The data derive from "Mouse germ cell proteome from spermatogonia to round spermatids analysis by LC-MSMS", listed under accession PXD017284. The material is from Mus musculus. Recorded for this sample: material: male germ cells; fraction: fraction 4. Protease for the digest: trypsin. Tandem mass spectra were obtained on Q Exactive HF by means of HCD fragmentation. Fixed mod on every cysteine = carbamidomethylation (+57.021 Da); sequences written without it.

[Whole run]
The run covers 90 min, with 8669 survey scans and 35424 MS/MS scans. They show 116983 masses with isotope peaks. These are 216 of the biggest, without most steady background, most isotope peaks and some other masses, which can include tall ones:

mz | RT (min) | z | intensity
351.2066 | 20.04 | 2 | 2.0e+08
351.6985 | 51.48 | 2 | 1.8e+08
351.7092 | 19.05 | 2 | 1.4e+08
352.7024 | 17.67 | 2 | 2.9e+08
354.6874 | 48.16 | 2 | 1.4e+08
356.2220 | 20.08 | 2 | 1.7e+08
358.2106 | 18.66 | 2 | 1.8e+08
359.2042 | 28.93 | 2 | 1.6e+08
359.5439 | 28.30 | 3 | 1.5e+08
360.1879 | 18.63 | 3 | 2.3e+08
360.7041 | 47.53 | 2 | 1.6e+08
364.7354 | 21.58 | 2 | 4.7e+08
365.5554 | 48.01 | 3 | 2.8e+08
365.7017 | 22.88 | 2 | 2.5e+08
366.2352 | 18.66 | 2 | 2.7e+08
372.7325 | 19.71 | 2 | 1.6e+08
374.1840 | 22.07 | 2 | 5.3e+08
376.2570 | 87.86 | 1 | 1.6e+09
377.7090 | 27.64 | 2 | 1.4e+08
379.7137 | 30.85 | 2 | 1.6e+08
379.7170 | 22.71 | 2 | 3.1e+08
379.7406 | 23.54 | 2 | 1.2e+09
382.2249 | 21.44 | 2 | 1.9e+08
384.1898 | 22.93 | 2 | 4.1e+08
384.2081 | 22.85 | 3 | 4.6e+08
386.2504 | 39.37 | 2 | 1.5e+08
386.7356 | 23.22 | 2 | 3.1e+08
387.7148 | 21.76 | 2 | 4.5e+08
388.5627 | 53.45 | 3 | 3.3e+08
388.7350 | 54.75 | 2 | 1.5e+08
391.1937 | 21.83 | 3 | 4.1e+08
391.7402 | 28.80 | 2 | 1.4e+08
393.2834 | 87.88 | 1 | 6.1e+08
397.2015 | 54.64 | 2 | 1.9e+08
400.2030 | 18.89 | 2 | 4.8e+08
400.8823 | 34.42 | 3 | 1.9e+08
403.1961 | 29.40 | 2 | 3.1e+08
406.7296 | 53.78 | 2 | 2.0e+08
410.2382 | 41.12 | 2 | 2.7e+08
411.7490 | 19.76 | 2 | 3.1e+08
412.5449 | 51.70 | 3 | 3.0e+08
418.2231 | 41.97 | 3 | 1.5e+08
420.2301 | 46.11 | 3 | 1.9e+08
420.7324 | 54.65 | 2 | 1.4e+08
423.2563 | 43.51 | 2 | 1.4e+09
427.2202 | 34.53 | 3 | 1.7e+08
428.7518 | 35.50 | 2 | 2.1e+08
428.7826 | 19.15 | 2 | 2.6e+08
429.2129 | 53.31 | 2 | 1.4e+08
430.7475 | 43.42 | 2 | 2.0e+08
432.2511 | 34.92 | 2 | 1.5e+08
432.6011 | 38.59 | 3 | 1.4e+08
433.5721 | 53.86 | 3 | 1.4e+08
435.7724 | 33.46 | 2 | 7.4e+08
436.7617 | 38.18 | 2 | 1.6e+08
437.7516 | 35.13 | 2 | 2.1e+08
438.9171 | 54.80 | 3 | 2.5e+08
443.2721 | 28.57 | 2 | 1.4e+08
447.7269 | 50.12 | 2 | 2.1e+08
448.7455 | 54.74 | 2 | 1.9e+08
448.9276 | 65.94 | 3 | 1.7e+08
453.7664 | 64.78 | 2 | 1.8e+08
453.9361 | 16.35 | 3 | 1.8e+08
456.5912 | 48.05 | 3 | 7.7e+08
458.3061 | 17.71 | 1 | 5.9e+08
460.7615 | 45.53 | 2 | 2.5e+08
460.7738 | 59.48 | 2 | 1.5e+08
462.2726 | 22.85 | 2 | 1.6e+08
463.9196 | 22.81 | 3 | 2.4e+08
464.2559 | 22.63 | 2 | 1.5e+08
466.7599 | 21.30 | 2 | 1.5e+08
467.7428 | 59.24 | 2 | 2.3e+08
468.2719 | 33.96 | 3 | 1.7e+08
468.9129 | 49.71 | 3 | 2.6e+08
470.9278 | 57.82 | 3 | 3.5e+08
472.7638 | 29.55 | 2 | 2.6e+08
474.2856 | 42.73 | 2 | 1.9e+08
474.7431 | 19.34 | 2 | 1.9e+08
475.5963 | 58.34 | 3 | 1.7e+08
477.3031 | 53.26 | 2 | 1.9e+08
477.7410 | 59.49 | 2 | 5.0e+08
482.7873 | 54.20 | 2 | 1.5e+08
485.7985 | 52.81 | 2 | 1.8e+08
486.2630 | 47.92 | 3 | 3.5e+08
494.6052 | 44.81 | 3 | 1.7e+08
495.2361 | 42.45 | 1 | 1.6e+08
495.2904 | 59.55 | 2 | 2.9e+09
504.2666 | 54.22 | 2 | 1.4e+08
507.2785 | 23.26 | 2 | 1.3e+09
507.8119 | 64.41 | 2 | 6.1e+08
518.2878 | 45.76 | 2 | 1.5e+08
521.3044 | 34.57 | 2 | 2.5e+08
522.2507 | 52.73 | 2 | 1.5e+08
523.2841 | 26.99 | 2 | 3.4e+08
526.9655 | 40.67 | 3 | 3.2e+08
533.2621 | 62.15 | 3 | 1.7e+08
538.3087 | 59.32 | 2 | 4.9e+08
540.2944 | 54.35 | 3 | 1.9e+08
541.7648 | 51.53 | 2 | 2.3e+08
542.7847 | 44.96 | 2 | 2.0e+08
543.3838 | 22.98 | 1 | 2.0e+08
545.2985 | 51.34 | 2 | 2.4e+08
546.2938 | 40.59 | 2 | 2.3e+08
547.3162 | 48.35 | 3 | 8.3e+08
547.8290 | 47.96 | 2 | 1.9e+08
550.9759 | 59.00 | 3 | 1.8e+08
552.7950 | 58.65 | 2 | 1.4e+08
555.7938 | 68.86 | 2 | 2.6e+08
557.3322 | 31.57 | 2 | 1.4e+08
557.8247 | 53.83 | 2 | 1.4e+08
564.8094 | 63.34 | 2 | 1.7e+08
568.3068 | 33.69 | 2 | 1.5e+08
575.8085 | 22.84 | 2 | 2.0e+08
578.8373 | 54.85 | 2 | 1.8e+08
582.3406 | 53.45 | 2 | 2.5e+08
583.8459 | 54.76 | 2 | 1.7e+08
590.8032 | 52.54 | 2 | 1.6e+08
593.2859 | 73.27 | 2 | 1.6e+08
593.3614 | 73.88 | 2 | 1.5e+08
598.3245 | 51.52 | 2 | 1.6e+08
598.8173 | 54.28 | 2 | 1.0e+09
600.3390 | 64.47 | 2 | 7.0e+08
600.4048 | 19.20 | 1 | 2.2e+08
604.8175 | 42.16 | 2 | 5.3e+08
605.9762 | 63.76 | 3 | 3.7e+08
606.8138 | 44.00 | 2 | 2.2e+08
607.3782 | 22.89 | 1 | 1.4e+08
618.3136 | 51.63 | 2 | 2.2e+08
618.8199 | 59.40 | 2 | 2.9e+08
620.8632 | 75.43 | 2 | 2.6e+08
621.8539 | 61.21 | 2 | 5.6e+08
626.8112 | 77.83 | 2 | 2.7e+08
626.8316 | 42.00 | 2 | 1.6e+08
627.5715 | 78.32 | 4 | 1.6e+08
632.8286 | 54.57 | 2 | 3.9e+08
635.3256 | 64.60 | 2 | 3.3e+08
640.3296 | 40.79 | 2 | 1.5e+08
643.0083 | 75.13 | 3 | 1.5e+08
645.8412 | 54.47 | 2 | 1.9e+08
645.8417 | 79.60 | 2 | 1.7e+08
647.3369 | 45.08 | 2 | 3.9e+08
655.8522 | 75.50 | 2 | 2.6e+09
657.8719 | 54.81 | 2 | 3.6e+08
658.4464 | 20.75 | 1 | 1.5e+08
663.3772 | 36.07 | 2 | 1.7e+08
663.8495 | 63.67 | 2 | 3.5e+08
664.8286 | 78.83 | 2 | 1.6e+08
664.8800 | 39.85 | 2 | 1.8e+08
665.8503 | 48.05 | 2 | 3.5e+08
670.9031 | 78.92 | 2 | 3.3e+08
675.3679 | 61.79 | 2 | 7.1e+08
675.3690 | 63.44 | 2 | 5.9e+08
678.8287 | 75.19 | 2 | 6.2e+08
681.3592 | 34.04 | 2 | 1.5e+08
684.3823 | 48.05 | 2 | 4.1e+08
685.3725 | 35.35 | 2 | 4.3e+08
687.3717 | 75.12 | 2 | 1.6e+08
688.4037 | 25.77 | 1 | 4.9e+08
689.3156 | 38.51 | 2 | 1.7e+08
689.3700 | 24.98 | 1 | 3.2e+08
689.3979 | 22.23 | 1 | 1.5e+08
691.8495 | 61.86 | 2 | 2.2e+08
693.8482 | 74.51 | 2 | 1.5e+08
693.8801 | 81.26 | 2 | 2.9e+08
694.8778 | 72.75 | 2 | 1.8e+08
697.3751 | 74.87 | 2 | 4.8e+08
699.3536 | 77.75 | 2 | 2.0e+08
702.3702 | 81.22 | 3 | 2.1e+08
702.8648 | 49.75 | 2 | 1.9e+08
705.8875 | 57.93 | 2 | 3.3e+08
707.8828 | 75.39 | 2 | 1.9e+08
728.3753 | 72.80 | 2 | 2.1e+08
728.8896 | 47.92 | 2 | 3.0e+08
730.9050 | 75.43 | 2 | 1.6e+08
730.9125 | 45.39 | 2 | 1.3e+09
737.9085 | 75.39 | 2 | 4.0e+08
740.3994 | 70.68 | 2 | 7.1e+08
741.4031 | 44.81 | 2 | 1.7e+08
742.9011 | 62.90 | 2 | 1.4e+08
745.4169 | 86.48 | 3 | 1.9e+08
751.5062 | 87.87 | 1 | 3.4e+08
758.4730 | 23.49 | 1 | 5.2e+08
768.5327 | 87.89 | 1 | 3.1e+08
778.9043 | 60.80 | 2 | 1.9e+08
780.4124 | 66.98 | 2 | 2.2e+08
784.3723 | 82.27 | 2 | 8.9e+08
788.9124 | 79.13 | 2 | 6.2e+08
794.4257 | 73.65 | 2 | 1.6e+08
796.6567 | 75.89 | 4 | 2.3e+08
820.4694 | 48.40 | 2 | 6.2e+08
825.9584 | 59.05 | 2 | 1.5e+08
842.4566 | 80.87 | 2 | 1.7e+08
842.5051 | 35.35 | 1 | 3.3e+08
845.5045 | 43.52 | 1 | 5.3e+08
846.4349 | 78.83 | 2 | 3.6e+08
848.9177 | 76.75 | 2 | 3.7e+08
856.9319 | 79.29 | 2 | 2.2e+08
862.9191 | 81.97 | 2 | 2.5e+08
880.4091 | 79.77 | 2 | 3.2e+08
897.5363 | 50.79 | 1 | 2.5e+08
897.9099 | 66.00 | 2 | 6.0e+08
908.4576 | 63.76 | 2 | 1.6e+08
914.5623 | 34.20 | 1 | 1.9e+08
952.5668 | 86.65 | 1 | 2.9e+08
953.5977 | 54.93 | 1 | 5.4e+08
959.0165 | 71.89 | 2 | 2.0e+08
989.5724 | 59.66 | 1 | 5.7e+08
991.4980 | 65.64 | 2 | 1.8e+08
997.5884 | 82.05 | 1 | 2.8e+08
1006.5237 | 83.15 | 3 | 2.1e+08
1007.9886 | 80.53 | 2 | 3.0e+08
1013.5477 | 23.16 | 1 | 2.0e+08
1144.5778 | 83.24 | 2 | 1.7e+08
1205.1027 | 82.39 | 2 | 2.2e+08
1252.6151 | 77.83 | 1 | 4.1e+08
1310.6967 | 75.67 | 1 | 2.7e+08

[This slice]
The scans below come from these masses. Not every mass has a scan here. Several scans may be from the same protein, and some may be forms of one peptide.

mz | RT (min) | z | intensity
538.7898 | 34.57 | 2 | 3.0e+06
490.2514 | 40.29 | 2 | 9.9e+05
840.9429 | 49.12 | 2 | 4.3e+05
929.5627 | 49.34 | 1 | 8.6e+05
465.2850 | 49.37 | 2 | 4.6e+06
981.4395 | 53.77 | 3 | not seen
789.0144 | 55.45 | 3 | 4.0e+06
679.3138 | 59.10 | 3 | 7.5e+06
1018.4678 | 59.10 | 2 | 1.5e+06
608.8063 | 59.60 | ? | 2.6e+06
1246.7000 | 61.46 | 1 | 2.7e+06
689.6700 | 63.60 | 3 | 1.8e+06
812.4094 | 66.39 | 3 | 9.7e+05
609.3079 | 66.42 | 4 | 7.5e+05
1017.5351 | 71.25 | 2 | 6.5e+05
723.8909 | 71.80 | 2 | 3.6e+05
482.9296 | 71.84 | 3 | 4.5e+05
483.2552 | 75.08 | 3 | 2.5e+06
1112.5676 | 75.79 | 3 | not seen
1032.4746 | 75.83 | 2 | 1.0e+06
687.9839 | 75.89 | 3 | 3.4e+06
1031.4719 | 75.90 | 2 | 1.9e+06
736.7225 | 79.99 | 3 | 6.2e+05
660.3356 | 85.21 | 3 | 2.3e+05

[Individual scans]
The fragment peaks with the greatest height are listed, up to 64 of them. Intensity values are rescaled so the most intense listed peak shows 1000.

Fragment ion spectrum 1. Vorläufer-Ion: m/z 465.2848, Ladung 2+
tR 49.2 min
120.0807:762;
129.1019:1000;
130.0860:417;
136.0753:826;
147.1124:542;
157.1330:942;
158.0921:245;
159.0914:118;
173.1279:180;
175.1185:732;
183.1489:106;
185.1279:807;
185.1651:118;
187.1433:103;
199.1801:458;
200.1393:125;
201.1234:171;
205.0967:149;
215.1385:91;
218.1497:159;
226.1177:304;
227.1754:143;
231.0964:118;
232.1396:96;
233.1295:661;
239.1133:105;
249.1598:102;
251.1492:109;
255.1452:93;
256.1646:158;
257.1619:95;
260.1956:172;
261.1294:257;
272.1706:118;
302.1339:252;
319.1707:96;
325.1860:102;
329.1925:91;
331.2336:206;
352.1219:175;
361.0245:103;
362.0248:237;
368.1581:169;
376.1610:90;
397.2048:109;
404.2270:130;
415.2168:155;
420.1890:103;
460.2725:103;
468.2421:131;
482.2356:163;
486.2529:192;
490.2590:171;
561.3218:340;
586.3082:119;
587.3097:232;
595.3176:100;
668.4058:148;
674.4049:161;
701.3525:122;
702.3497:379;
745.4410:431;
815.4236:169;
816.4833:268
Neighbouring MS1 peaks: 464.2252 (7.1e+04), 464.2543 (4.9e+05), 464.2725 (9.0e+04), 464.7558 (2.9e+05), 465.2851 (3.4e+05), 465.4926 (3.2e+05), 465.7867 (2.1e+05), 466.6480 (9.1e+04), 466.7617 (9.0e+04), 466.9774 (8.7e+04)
Proposed peptide: LAALTEALK (very strong)
Source protein: Protein SHQ1 homolog (Shq1, Q7TMX5)
Identified fragments: 147.1124 (y1 +K), 260.1956 (y2 +L), 331.2336 (y3 +A), 460.2725 (y4 +E), 561.3218 (y5 +T), 674.4049 (y6 +L), 745.4410 (y7 +A), 816.4833 (y8 +A), 185.1279 (b2 +LA), 256.1646 (b3 +A), 129.1019 (y1-H2O), 130.0860 (y1-NH3), 329.1925 (y6-NH3²⁺), 157.1330 (a2), 302.1339 (internal-TEA), 415.2168 (internal-ALTE)

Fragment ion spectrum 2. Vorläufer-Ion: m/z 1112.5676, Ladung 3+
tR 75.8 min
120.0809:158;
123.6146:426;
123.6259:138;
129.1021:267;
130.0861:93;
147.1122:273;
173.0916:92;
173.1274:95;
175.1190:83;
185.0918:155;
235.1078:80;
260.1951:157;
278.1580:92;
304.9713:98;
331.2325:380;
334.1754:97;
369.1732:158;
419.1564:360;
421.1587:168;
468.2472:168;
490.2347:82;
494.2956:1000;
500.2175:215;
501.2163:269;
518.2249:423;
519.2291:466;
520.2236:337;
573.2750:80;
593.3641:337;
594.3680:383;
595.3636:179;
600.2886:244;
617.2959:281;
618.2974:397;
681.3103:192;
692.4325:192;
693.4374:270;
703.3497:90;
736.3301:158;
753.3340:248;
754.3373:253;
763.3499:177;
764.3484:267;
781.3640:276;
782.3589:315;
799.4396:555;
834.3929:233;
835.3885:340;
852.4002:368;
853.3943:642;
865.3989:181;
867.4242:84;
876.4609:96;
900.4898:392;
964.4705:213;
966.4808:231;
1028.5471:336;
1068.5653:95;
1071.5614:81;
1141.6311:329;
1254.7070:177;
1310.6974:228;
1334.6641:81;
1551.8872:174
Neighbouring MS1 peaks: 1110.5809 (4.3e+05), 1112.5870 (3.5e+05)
Proposed peptide: VDSPSHELVTSSLCSPSPSLLLQTPQAQSLR at M+1 (strong)
Source protein: Death domain-associated protein 6 (Daxx, O35613)
Identified fragments: 175.1190 (y1 +R), 799.4396 (y7), 900.4898 (y8 +T), 1028.5471 (y9 +Q), 1141.6311 (y10 +L), 1254.7070 (y11 +L), 1551.8872 (y14 +PSL), 865.3989 (b8), 964.4705 (b9 +V), 1334.6641 (b13-H2O)

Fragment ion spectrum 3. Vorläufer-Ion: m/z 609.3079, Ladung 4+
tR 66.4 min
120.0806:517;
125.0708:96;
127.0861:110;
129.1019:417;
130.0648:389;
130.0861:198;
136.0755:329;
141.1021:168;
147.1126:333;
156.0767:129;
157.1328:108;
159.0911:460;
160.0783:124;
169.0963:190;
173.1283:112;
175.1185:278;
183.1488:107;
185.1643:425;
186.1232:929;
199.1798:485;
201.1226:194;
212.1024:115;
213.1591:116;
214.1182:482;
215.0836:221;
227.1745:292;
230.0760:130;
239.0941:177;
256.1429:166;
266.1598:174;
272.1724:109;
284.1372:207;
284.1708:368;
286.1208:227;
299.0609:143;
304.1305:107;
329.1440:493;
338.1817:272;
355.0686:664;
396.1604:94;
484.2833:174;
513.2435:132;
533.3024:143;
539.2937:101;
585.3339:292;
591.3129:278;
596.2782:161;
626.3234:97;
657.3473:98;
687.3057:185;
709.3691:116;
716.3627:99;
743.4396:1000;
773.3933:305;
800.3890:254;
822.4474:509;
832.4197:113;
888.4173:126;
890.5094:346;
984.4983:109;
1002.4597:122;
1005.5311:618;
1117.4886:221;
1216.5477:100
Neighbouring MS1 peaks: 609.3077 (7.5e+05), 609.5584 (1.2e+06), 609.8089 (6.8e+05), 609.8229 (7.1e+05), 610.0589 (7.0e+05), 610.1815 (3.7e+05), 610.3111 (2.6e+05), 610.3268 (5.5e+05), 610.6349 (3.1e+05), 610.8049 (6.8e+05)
Proposed peptide: LLLSHGSNPWLVDNDGMTSLHK (very strong)
Source protein: Ankyrin repeat domain-containing protein 39 (Ankrd39, Q9D2X0)
Identified fragments: 147.1126 (y1 +K), 284.1708 (y2 +H), 484.2833 (y4 +SL), 585.3339 (y5 +T), 716.3627 (y6 +M), 773.3933 (y7 +G), 888.4173 (y8 +D), 1002.4597 (y9 +N), 1117.4886 (y10 +D), 1216.5477 (y11 +V), 227.1745 (b2 +LL), 822.4474 (b8), 129.1019 (y1-H2O), 130.0861 (y1-NH3), 266.1598 (y2-H2O), 199.1798 (a2), 329.1440 (internal-VDN), 338.1817 (internal-LSH), 396.1604 (internal-HGSN), 159.0911 (immonium W)

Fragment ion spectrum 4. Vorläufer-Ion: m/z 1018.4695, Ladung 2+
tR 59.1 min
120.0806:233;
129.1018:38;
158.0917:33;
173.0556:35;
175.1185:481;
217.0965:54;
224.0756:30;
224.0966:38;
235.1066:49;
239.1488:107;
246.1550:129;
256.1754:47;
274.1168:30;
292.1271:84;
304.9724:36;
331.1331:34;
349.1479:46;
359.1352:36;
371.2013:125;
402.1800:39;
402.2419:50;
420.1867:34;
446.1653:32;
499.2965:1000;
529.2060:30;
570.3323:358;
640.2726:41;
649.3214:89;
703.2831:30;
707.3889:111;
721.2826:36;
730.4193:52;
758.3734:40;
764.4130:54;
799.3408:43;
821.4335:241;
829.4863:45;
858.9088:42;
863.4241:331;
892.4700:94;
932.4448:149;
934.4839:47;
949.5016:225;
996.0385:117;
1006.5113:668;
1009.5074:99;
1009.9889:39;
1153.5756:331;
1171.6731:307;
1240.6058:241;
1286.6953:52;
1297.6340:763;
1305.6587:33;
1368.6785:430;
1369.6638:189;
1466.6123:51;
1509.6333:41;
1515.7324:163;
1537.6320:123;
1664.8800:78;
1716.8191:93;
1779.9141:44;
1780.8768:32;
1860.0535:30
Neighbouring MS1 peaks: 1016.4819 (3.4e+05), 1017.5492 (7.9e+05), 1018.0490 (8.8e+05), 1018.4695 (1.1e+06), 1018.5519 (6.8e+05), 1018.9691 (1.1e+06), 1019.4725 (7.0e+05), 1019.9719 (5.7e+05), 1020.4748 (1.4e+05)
Proposed peptide: GN[Deamidated]FGGSFAGSFGGAGGHAPGVAR (very strong)
Source protein: Heterogeneous nuclear ribonucleoprotein M (Hnrnpm, Q9D0E1)
Identified fragments: 175.1185 (y1 +R), 246.1550 (y2 +A), 402.2419 (y4 +GV), 499.2965 (y5 +P), 570.3323 (y6 +A), 707.3889 (y7 +H), 764.4130 (y8 +G), 821.4335 (y9 +G), 892.4700 (y10 +A), 949.5016 (y11 +G), 1006.5113 (y12 +G), 1153.5756 (y13 +F), 1240.6058 (y14 +S), 1297.6340 (y15 +G), 649.3214 (y15²⁺), 1368.6785 (y16 +A), 1515.7324 (y17 +F), 758.3734 (y17²⁺), 1716.8191 (y20 +GGS), 858.9088 (y20²⁺), 932.4448 (y21²⁺ +F), 173.0556 (b2 +GN[Deamidated]), 1466.6123 (b17), 1537.6320 (b18 +A), 158.0917 (y1-NH3), 359.1352 (b4-H2O), 721.2826 (b8-H2O), 292.1271 (a3), 217.0965 (internal-SF-H2O), 235.1066 (internal-SF), 349.1479 (internal-FGGS), 120.0806 (immonium F)

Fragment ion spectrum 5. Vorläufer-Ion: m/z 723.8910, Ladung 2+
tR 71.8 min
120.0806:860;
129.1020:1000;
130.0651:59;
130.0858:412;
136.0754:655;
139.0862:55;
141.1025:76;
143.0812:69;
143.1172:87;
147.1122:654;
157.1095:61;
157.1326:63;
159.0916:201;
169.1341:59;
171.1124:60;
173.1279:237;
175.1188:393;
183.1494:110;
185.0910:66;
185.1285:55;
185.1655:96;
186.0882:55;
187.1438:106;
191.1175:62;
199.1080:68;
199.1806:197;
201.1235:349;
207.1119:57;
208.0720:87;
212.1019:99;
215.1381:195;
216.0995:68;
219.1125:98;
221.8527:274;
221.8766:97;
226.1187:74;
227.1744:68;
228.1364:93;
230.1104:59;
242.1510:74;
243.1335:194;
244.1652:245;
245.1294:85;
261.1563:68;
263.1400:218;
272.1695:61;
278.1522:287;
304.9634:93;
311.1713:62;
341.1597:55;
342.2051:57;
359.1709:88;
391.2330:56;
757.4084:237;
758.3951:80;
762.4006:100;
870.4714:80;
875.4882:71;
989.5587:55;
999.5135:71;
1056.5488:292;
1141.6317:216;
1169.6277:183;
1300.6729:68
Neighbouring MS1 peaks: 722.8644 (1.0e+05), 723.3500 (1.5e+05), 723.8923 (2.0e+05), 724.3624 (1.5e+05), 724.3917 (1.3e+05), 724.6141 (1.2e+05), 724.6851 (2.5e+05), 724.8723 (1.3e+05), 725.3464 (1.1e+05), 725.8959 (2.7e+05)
Proposed peptide: RELMVQLEGLMK (very strong)
Source protein: Dystrobrevin beta (Dtnb, O70585) (or a close relative)
Identified fragments: 147.1122 (y1 +K), 278.1522 (y2 +M), 391.2330 (y3 +L), 757.4084 (b6), 870.4714 (b7 +L), 999.5135 (b8 +E), 1056.5488 (b9 +G), 1169.6277 (b10 +L), 1300.6729 (b11 +M), 129.1020 (y1-H2O), 130.0858 (y1-NH3), 1141.6317 (a10), 359.1709 (internal-MVQ)

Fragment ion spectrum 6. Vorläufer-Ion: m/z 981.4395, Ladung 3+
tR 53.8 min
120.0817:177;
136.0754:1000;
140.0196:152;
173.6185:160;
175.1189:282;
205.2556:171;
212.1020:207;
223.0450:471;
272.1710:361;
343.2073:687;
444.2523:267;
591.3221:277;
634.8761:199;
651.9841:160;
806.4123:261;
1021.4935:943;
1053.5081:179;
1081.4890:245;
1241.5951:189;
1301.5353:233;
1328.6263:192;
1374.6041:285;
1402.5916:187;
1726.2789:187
Proposed peptide: unknown

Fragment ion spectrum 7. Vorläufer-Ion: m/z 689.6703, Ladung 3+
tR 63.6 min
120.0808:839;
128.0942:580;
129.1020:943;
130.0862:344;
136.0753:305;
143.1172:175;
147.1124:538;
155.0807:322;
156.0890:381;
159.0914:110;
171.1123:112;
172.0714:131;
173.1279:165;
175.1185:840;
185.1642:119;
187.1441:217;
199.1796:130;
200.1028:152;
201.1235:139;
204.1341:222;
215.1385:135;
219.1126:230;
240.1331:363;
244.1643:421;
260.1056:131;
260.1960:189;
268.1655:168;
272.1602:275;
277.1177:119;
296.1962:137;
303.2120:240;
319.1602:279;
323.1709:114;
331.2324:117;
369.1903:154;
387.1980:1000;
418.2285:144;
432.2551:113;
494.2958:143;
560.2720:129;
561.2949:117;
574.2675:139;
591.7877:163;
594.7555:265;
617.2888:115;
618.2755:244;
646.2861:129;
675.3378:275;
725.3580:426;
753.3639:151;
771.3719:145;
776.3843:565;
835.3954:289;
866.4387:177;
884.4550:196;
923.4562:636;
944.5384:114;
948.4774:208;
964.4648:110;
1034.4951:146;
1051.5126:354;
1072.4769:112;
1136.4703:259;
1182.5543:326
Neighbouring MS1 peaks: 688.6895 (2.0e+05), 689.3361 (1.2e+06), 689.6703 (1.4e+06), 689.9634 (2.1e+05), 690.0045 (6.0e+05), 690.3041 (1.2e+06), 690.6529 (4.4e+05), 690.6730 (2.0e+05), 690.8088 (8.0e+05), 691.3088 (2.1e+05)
Proposed peptide: NGMHSLIATGHLFSVDPDR (moderate)
Source protein: Pre-rRNA-processing protein TSR1 homolog (Tsr1, Q5SWD9), if the peptide is right
Identified fragments: 175.1185 (y1 +R), 387.1980 (y3 +PD), 835.3954 (y7), 948.4774 (y8 +L), 172.0714 (b2 +NG), 753.3639 (b7), 560.2720 (b11²⁺), 369.1903 (y3-H2O), 964.4648 (b10-H2O), 120.0808 (immonium F)

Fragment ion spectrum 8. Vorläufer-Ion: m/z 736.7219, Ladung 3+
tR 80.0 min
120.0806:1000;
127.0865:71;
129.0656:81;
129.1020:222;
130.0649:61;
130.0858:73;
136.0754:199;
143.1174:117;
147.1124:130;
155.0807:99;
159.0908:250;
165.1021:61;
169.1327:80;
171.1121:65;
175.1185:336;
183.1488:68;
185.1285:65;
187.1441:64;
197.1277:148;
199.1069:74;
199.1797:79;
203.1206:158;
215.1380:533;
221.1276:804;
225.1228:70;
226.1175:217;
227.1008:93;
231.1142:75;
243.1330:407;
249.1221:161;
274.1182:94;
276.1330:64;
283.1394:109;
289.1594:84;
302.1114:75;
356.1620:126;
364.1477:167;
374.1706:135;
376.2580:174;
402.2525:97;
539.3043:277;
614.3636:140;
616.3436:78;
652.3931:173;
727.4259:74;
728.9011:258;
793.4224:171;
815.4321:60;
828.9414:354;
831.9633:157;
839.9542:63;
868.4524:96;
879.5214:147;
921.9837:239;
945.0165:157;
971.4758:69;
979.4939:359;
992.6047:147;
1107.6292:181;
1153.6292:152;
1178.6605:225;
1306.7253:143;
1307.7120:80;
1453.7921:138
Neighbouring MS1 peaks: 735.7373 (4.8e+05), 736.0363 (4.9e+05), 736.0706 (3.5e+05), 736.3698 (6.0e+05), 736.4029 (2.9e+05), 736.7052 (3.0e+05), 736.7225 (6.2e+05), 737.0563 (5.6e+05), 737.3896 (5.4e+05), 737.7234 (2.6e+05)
Proposed peptide: EIMVGPQFQADLNILHLNR (very strong)
Source protein: Mesoderm induction early response protein 2 (Mier2, Q3U3N0)
Identified fragments: 175.1185 (y1 +R), 289.1594 (y2 +N), 402.2525 (y3 +L), 539.3043 (y4 +H), 652.3931 (y5 +L), 879.5214 (y7 +NI), 992.6047 (y8 +L), 1107.6292 (y9 +D), 1178.6605 (y10 +A), 1306.7253 (y11 +Q), 1453.7921 (y12 +F), 839.9542 (y14²⁺ +PQ), 868.4524 (y15²⁺ +G), 243.1330 (b2 +EI), 374.1706 (b3 +M), 225.1228 (b2-H2O), 356.1620 (b3-H2O), 215.1380 (a2), 127.0865 (internal-GP-CO), 155.0807 (internal-GP), 203.1206 (internal-MV-CO), 226.1175 (internal-PQ), 231.1142 (internal-MV), 276.1330 (internal-QF), 283.1394 (internal-GPQ), 120.0806 (immonium F)
Looks chimeric with: TFDWAEFRPIQQALAQER [z=3] - 249.1221 (b2), 364.1477 (b3), 616.3436 (y5), 815.4321 (y7), 1153.6292 (y10)

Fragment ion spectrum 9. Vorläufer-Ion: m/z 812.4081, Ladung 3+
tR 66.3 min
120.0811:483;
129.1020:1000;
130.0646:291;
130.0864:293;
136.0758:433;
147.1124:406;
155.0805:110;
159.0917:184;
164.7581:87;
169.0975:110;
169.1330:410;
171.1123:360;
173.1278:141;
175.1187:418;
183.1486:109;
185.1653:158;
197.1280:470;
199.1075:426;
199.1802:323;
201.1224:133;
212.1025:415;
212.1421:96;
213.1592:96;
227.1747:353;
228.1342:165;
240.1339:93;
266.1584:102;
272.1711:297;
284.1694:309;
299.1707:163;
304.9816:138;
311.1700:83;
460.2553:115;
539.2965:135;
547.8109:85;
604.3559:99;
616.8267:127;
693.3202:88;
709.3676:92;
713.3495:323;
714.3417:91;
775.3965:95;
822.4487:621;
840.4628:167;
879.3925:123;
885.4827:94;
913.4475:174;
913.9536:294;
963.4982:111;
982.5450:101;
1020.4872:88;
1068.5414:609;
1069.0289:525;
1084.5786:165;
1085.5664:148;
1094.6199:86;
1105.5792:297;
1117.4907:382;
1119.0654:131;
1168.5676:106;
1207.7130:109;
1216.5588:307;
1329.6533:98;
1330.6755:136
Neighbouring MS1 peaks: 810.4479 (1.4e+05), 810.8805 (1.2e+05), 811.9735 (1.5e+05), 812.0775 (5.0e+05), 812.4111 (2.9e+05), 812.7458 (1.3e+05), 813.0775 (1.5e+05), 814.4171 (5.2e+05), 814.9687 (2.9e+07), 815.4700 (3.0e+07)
Proposed peptide: LLLSHGSNPWLVDNDGMTSLHK at M+1 (strong)
Source protein: Ankyrin repeat domain-containing protein 39 (Ankrd39, Q9D2X0)
Identified fragments: 147.1124 (y1 +K), 284.1694 (y2 +H), 1117.4907 (y10), 1216.5588 (y11 +V), 1329.6533 (y12 +L), 227.1747 (b2 +LL), 822.4487 (b8), 460.2553 (b9²⁺ +P), 1105.5792 (b10 +W), 129.1020 (y1-H2O), 130.0864 (y1-NH3), 266.1584 (y2-H2O), 199.1802 (a2), 159.0917 (immonium W)

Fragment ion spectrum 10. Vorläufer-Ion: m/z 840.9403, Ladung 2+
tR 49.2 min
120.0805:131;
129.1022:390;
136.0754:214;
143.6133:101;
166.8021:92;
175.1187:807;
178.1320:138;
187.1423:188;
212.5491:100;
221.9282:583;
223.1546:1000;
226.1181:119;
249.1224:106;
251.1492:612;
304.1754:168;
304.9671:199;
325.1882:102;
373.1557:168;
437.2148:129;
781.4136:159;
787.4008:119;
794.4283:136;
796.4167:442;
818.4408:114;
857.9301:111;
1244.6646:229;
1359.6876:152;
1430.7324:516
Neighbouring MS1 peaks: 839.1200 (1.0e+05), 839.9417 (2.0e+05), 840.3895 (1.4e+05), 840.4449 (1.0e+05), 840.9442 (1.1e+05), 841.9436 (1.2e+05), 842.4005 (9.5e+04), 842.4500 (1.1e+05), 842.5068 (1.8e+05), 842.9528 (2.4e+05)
Proposed peptide: HIAN[Deamidated]YISGIQTIGHR (strong)
Source protein: Splicing factor 3B subunit 3 (Sf3b3, Q921M3)
Identified fragments: 175.1187 (y1 +R), 1244.6646 (y11), 1359.6876 (y12 +N[Deamidated]), 1430.7324 (y13 +A), 251.1492 (b2 +HI), 437.2148 (b4 +AN[Deamidated]), 304.1754 (b3-H2O), 223.1546 (a2), 136.0754 (immonium Y)

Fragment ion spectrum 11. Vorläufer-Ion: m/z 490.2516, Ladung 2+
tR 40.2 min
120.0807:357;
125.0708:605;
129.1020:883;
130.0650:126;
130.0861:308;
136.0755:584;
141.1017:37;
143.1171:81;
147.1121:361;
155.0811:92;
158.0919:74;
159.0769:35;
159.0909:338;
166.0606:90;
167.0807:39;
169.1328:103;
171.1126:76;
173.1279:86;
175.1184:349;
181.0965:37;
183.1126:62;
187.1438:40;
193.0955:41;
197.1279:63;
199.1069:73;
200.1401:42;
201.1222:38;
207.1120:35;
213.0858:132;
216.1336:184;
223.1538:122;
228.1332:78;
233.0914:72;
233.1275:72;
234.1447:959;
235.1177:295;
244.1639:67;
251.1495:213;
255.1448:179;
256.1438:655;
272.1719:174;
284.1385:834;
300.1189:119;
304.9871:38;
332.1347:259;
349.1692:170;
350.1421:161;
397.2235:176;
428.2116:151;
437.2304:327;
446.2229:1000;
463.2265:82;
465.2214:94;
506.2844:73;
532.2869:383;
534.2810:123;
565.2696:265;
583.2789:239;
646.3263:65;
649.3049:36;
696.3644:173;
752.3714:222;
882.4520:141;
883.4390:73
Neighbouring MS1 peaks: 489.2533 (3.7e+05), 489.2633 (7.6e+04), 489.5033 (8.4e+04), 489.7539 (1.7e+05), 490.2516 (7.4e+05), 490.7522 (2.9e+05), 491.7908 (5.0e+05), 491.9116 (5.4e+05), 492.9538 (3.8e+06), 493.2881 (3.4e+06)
Proposed peptide: PWIHPDSK (very strong)
Source protein: Protein arginine N-methyltransferase 5 (Prmt5, Q8CIG8)
Identified fragments: 147.1121 (y1 +K), 234.1447 (y2 +S), 349.1692 (y3 +D), 446.2229 (y4 +P), 583.2789 (y5 +H), 696.3644 (y6 +I), 882.4520 (y7 +W), 284.1385 (b2 +PW), 397.2235 (b3 +I), 534.2810 (b4 +H), 129.1020 (y1-H2O), 130.0861 (y1-NH3), 216.1336 (y2-H2O), 428.2116 (y4-H2O), 565.2696 (y5-H2O), 256.1438 (a2), 506.2844 (a4), 213.0858 (internal-PD), 223.1538 (internal-IH-CO), 235.1177 (internal-HP), 251.1495 (internal-IH), 300.1189 (internal-PDS), 350.1421 (internal-HPD), 437.2304 (internal-WIH), 463.2265 (internal-IHPD), 159.0909 (immonium W)

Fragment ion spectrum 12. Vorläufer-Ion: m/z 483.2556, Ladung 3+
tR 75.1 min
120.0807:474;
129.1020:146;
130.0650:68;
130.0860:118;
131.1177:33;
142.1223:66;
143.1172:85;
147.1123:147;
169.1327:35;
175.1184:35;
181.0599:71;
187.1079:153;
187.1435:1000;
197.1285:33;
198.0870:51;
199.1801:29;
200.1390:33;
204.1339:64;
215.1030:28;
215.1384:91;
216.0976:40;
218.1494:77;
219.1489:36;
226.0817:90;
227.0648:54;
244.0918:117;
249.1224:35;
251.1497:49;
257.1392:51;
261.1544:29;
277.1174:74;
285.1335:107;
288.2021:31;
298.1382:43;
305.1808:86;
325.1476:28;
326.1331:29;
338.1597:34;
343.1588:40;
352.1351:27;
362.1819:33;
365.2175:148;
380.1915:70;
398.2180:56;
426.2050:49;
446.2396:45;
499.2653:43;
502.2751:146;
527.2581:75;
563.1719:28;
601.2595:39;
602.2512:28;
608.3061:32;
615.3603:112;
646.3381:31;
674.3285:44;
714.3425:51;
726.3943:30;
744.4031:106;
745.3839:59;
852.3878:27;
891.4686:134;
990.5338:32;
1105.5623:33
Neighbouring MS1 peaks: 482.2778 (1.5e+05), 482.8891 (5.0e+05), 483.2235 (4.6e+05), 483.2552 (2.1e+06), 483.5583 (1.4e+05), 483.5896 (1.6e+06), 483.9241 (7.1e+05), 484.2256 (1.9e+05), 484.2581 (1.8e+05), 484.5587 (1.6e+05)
Proposed peptide: TLQDVFELHFAK (very strong)
Source protein: Bromodomain testis-specific protein (Brdt, Q91Y44)
Identified fragments: 147.1123 (y1 +K), 218.1494 (y2 +A), 365.2175 (y3 +F), 502.2751 (y4 +H), 615.3603 (y5 +L), 744.4031 (y6 +E), 891.4686 (y7 +F), 446.2396 (y7²⁺), 990.5338 (y8 +V), 1105.5623 (y9 +D), 215.1384 (b2 +TL), 129.1020 (y1-H2O), 130.0860 (y1-NH3), 200.1390 (y2-H2O), 726.3943 (y6-H2O), 608.3061 (y10-H2O²⁺), 197.1285 (b2-H2O), 187.1435 (a2), 187.1079 (internal-DV-CO), 215.1030 (internal-DV), 216.0976 (internal-QD-CO), 244.0918 (internal-QD), 249.1224 (internal-FE-CO), 251.1497 (internal-LH), 257.1392 (internal-HF-CO), 277.1174 (internal-FE), 285.1335 (internal-HF), 343.1588 (internal-QDV), 362.1819 (internal-ELH-H2O), 380.1915 (internal-ELH), 398.2180 (internal-LHF), 527.2581 (internal-FELH), 120.0807 (immonium F)

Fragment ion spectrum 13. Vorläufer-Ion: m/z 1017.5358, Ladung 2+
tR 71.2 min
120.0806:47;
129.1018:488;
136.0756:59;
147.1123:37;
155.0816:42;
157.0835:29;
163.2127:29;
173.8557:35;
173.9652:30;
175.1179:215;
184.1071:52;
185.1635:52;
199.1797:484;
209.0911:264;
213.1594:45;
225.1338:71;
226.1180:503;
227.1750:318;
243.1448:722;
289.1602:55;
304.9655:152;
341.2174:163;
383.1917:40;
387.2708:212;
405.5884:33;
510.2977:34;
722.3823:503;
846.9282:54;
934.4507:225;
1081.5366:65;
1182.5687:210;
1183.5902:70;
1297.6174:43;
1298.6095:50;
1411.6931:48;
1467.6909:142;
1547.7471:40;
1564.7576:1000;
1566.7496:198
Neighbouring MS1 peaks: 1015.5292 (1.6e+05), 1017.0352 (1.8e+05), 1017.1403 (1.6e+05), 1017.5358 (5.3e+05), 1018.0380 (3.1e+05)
Proposed peptide: LINKPGLDTFPDYGDVLR at M+1 (very strong)
Source protein: Death domain-associated protein 6 (Daxx, O35613)
Identified fragments: 175.1179 (y1 +R), 387.2708 (y3 +VL), 722.3823 (y6 +YGD), 934.4507 (y8 +PD), 1081.5366 (y9 +F), 1182.5687 (y10 +T), 1297.6174 (y11 +D), 1467.6909 (y13 +GL), 1564.7576 (y14 +P), 846.9282 (y15²⁺ +K), 227.1750 (b2 +LI), 341.2174 (b3 +N), 1547.7471 (y14-NH3), 199.1797 (a2), 155.0816 (internal-PG), 185.1635 (internal-VL-CO), 213.1594 (internal-VL), 243.1448 (internal-NK), 383.1917 (internal-PGLD), 120.0806 (immonium F), 136.0756 (immonium Y), 1298.6095 (y11 isotope)

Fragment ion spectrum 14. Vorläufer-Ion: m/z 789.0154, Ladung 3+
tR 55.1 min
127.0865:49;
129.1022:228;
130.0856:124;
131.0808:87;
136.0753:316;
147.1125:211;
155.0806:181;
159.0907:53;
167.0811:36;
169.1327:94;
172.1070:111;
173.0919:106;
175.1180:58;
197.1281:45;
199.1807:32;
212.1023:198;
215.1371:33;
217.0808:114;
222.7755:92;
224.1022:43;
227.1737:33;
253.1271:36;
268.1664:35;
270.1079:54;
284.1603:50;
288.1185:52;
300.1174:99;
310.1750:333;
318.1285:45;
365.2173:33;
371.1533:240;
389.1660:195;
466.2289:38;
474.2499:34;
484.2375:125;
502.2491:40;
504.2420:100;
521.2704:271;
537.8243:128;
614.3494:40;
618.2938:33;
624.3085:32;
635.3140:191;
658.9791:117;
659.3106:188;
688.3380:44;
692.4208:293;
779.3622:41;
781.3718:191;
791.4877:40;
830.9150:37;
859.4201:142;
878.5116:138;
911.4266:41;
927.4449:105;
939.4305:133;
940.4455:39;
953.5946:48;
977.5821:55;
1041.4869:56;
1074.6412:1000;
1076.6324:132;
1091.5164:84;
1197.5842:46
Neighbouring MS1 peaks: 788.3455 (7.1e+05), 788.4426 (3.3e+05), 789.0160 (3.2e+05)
Proposed peptide: none found

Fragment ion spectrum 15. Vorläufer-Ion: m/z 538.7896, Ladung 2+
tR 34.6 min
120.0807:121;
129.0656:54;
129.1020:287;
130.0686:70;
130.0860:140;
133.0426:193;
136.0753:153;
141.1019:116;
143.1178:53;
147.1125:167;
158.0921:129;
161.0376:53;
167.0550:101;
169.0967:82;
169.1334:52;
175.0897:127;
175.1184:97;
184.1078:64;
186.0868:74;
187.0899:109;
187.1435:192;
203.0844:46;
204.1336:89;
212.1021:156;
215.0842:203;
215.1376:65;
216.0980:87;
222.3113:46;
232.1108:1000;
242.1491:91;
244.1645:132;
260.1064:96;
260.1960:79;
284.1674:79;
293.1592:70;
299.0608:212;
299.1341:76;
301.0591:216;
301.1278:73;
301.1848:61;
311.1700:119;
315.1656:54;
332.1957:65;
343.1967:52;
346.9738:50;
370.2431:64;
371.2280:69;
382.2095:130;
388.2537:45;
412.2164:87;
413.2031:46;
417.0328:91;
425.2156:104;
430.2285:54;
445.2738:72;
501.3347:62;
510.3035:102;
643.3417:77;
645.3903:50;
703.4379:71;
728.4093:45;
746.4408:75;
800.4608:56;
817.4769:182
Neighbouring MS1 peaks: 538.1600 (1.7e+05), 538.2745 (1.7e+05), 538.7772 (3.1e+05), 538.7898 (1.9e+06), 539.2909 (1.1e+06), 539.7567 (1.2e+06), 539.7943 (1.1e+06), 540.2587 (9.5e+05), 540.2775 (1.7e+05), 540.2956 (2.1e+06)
Proposed peptide: MAQTSLLQGK (strong)
Source protein: MKIAA1223 splice variant 1 (Ankrd50, Q6ZPE3)
Identified fragments: 147.1125 (y1 +K), 204.1336 (y2 +G), 332.1957 (y3 +Q), 445.2738 (y4 +L), 645.3903 (y6 +SL), 746.4408 (y7 +T), 203.0844 (b2 +MA), 129.1020 (y1-H2O), 130.0860 (y1-NH3), 315.1656 (y3-NH3), 175.0897 (a2)
Looks chimeric with: CVNTTLQIK [z=2] - 260.1064 (b2), 260.1960 (y2), 388.2537 (y3), 501.3347 (y4), 703.4379 (y6), 817.4769 (y7)

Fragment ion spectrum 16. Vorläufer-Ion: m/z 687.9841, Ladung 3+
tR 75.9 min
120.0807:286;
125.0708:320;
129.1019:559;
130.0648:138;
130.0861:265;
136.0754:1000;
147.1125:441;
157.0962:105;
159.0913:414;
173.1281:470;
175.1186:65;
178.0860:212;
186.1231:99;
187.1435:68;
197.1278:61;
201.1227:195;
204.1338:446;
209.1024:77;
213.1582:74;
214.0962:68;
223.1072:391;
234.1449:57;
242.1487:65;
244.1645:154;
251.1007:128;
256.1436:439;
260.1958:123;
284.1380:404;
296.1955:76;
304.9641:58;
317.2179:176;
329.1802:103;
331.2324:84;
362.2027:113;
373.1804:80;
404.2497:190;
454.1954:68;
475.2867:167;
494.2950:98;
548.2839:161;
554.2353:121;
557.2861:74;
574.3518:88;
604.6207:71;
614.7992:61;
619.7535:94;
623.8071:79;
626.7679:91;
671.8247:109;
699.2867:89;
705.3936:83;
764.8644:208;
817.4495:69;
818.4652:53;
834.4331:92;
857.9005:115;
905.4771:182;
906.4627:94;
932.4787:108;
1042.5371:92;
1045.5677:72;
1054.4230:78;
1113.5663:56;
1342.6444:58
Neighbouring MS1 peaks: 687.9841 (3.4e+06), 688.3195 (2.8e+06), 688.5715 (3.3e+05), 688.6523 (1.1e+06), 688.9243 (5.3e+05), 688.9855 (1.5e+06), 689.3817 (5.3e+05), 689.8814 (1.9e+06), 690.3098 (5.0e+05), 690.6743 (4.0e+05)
Proposed peptide: YSPWWNDAHAEMVASLGK (very strong)
Source protein: Protein SHQ1 homolog (Shq1, Q7TMX5)
Identified fragments: 147.1125 (y1 +K), 204.1338 (y2 +G), 317.2179 (y3 +L), 404.2497 (y4 +S), 475.2867 (y5 +A), 574.3518 (y6 +V), 705.3936 (y7 +M), 834.4331 (y8 +E), 905.4771 (y9 +A), 1042.5371 (y10 +H), 1113.5663 (y11 +A), 557.2861 (y11²⁺), 614.7992 (y12²⁺ +D), 1342.6444 (y13 +N), 671.8247 (y13²⁺), 764.8644 (y14²⁺ +W), 857.9005 (y15²⁺ +W), 604.6207 (y16³⁺ +P), 251.1007 (b2 +YS), 129.1019 (y1-H2O), 130.0861 (y1-NH3), 186.1231 (y2-H2O), 548.2839 (y11-H2O²⁺), 223.1072 (a2), 173.1281 (internal-SL-CO), 201.1227 (internal-SL), 209.1024 (internal-AH), 256.1436 (internal-PW-CO), 284.1380 (internal-PW), 329.1802 (internal-ASLG), 699.2867 (internal-PWWND), 136.0754 (immonium Y), 159.0913 (immonium W)

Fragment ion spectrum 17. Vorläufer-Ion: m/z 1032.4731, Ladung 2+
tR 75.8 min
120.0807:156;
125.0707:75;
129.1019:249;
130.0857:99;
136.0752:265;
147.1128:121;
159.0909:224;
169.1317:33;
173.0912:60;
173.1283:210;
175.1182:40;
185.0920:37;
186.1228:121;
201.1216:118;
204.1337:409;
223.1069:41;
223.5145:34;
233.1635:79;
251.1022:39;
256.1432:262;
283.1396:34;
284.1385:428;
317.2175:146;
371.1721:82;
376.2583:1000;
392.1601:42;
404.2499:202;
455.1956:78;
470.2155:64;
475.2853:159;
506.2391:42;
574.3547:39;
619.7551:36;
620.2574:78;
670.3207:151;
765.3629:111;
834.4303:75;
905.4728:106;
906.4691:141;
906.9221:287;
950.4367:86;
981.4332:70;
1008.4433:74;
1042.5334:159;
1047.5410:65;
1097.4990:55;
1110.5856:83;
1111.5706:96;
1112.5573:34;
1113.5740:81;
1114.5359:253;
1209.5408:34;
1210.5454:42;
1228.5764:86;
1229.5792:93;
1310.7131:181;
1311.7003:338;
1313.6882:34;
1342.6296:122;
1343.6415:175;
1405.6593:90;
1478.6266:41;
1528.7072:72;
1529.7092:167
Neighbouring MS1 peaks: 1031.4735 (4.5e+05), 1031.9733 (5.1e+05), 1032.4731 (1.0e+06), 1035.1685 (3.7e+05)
Proposed peptide: YSPWWN[Deamidated]DAHAEMVASLGK at M+1 (strong)
Source protein: Protein SHQ1 homolog (Shq1, Q7TMX5)
Identified fragments: 147.1128 (y1 +K), 204.1337 (y2 +G), 317.2175 (y3 +L), 404.2499 (y4 +S), 475.2853 (y5 +A), 574.3547 (y6 +V), 834.4303 (y8 +EM), 905.4728 (y9 +A), 1042.5334 (y10 +H), 1113.5740 (y11 +A), 1529.7092 (y14 +WN[Deamidated]D), 765.3629 (y14²⁺), 906.9221 (y16²⁺ +PW), 950.4367 (y17²⁺ +S), 251.1022 (b2 +YS), 129.1019 (y1-H2O), 130.0857 (y1-NH3), 186.1228 (y2-H2O), 223.1069 (a2), 371.1721 (internal-SPW), 470.2155 (internal-PWW), 136.0752 (immonium Y), 159.0909 (immonium W), 906.4691 (y9 isotope)

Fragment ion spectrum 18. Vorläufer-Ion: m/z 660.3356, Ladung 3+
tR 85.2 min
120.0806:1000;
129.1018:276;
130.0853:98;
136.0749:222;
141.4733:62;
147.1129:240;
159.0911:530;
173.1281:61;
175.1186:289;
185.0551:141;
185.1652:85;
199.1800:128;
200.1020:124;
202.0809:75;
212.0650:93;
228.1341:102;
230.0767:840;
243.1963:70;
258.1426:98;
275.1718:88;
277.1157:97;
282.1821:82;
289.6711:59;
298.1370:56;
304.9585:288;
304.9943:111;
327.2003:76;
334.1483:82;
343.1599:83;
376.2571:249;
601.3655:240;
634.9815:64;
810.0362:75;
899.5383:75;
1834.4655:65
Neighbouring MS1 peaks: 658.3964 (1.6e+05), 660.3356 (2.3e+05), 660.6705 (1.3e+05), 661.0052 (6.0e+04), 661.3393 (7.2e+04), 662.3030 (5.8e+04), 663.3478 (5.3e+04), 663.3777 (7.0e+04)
Proposed peptide: DNIFGAWFEAQVVQVQK (strong)
Source protein: E3 ubiquitin-protein ligase UHRF1 (Uhrf1, Q8VDF2)
Identified fragments: 147.1129 (y1 +K), 275.1718 (y2 +Q), 601.3655 (y5 +VQV), 899.5383 (y8 +AQV), 230.0767 (b2 +DN), 343.1599 (b3 +I), 129.1018 (y1-H2O), 130.0853 (y1-NH3), 258.1426 (y2-NH3), 212.0650 (b2-H2O), 202.0809 (a2), 200.1020 (internal-AQ), 228.1341 (internal-NI), 277.1157 (internal-FE), 327.2003 (internal-QVV), 120.0806 (immonium F), 159.0911 (immonium W)

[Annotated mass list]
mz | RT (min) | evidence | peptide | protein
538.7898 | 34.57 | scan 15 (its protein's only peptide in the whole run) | MAQTSLLQGK | Ankrd50 (rests on one peptide)
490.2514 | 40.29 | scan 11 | PWIHPDSK | Prmt5
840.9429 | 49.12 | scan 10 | HIAN[Deamidated]YISGIQTIGHR | Sf3b3
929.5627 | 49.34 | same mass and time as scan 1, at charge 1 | LAALTEALK | Shq1
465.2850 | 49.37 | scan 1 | LAALTEALK | Shq1
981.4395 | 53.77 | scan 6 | unknown | -
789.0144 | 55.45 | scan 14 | unknown | -
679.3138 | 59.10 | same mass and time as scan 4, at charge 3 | GN[Deamidated]FGGSFAGSFGGAGGHAPGVAR | Hnrnpm
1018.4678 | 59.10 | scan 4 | GN[Deamidated]FGGSFAGSFGGAGGHAPGVAR | Hnrnpm
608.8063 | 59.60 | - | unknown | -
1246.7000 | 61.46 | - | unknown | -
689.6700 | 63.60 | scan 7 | NGMHSLIATGHLFSVDPDR (uncertain) | Tsr1, if the peptide is right
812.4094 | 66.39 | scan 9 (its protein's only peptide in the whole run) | LLLSHGSNPWLVDNDGMTSLHK at M+1 | Ankrd39 (rests on one peptide)
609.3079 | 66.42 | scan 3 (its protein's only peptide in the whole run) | LLLSHGSNPWLVDNDGMTSLHK | Ankrd39 (rests on one peptide)
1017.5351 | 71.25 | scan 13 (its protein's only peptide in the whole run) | LINKPGLDTFPDYGDVLR at M+1 | Daxx (rests on one peptide)
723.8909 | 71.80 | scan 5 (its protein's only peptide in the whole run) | RELMVQLEGLMK | Dtnb (or a close relative) (rests on one peptide)
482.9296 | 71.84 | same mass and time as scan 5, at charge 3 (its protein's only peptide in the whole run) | RELMVQLEGLMK | Dtnb (or a close relative) (rests on one peptide)
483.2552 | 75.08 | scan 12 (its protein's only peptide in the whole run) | TLQDVFELHFAK | Brdt (rests on one peptide)
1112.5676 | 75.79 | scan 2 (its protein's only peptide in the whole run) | VDSPSHELVTSSLCSPSPSLLLQTPQAQSLR at M+1 | Daxx (rests on one peptide)
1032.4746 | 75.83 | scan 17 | YSPWWN[Deamidated]DAHAEMVASLGK at M+1 | Shq1
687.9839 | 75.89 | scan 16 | YSPWWNDAHAEMVASLGK | Shq1
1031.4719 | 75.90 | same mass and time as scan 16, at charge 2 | YSPWWNDAHAEMVASLGK | Shq1
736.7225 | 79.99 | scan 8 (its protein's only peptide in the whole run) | EIMVGPQFQADLNILHLNR | Mier2 (rests on one peptide)
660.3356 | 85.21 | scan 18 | DNIFGAWFEAQVVQVQK | Uhrf1

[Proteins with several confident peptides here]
- Scans 1, 16 and 17: 2 peptides of Protein SHQ1 homolog (Shq1, Q7TMX5). These scans cover residues 217-234 and 400-408 of its 569 residues.
- Scans 2 and 13: 2 peptides of Death domain-associated protein 6 (Daxx, O35613). These scans cover residues 280-297 and 685-715 of its 739 residues.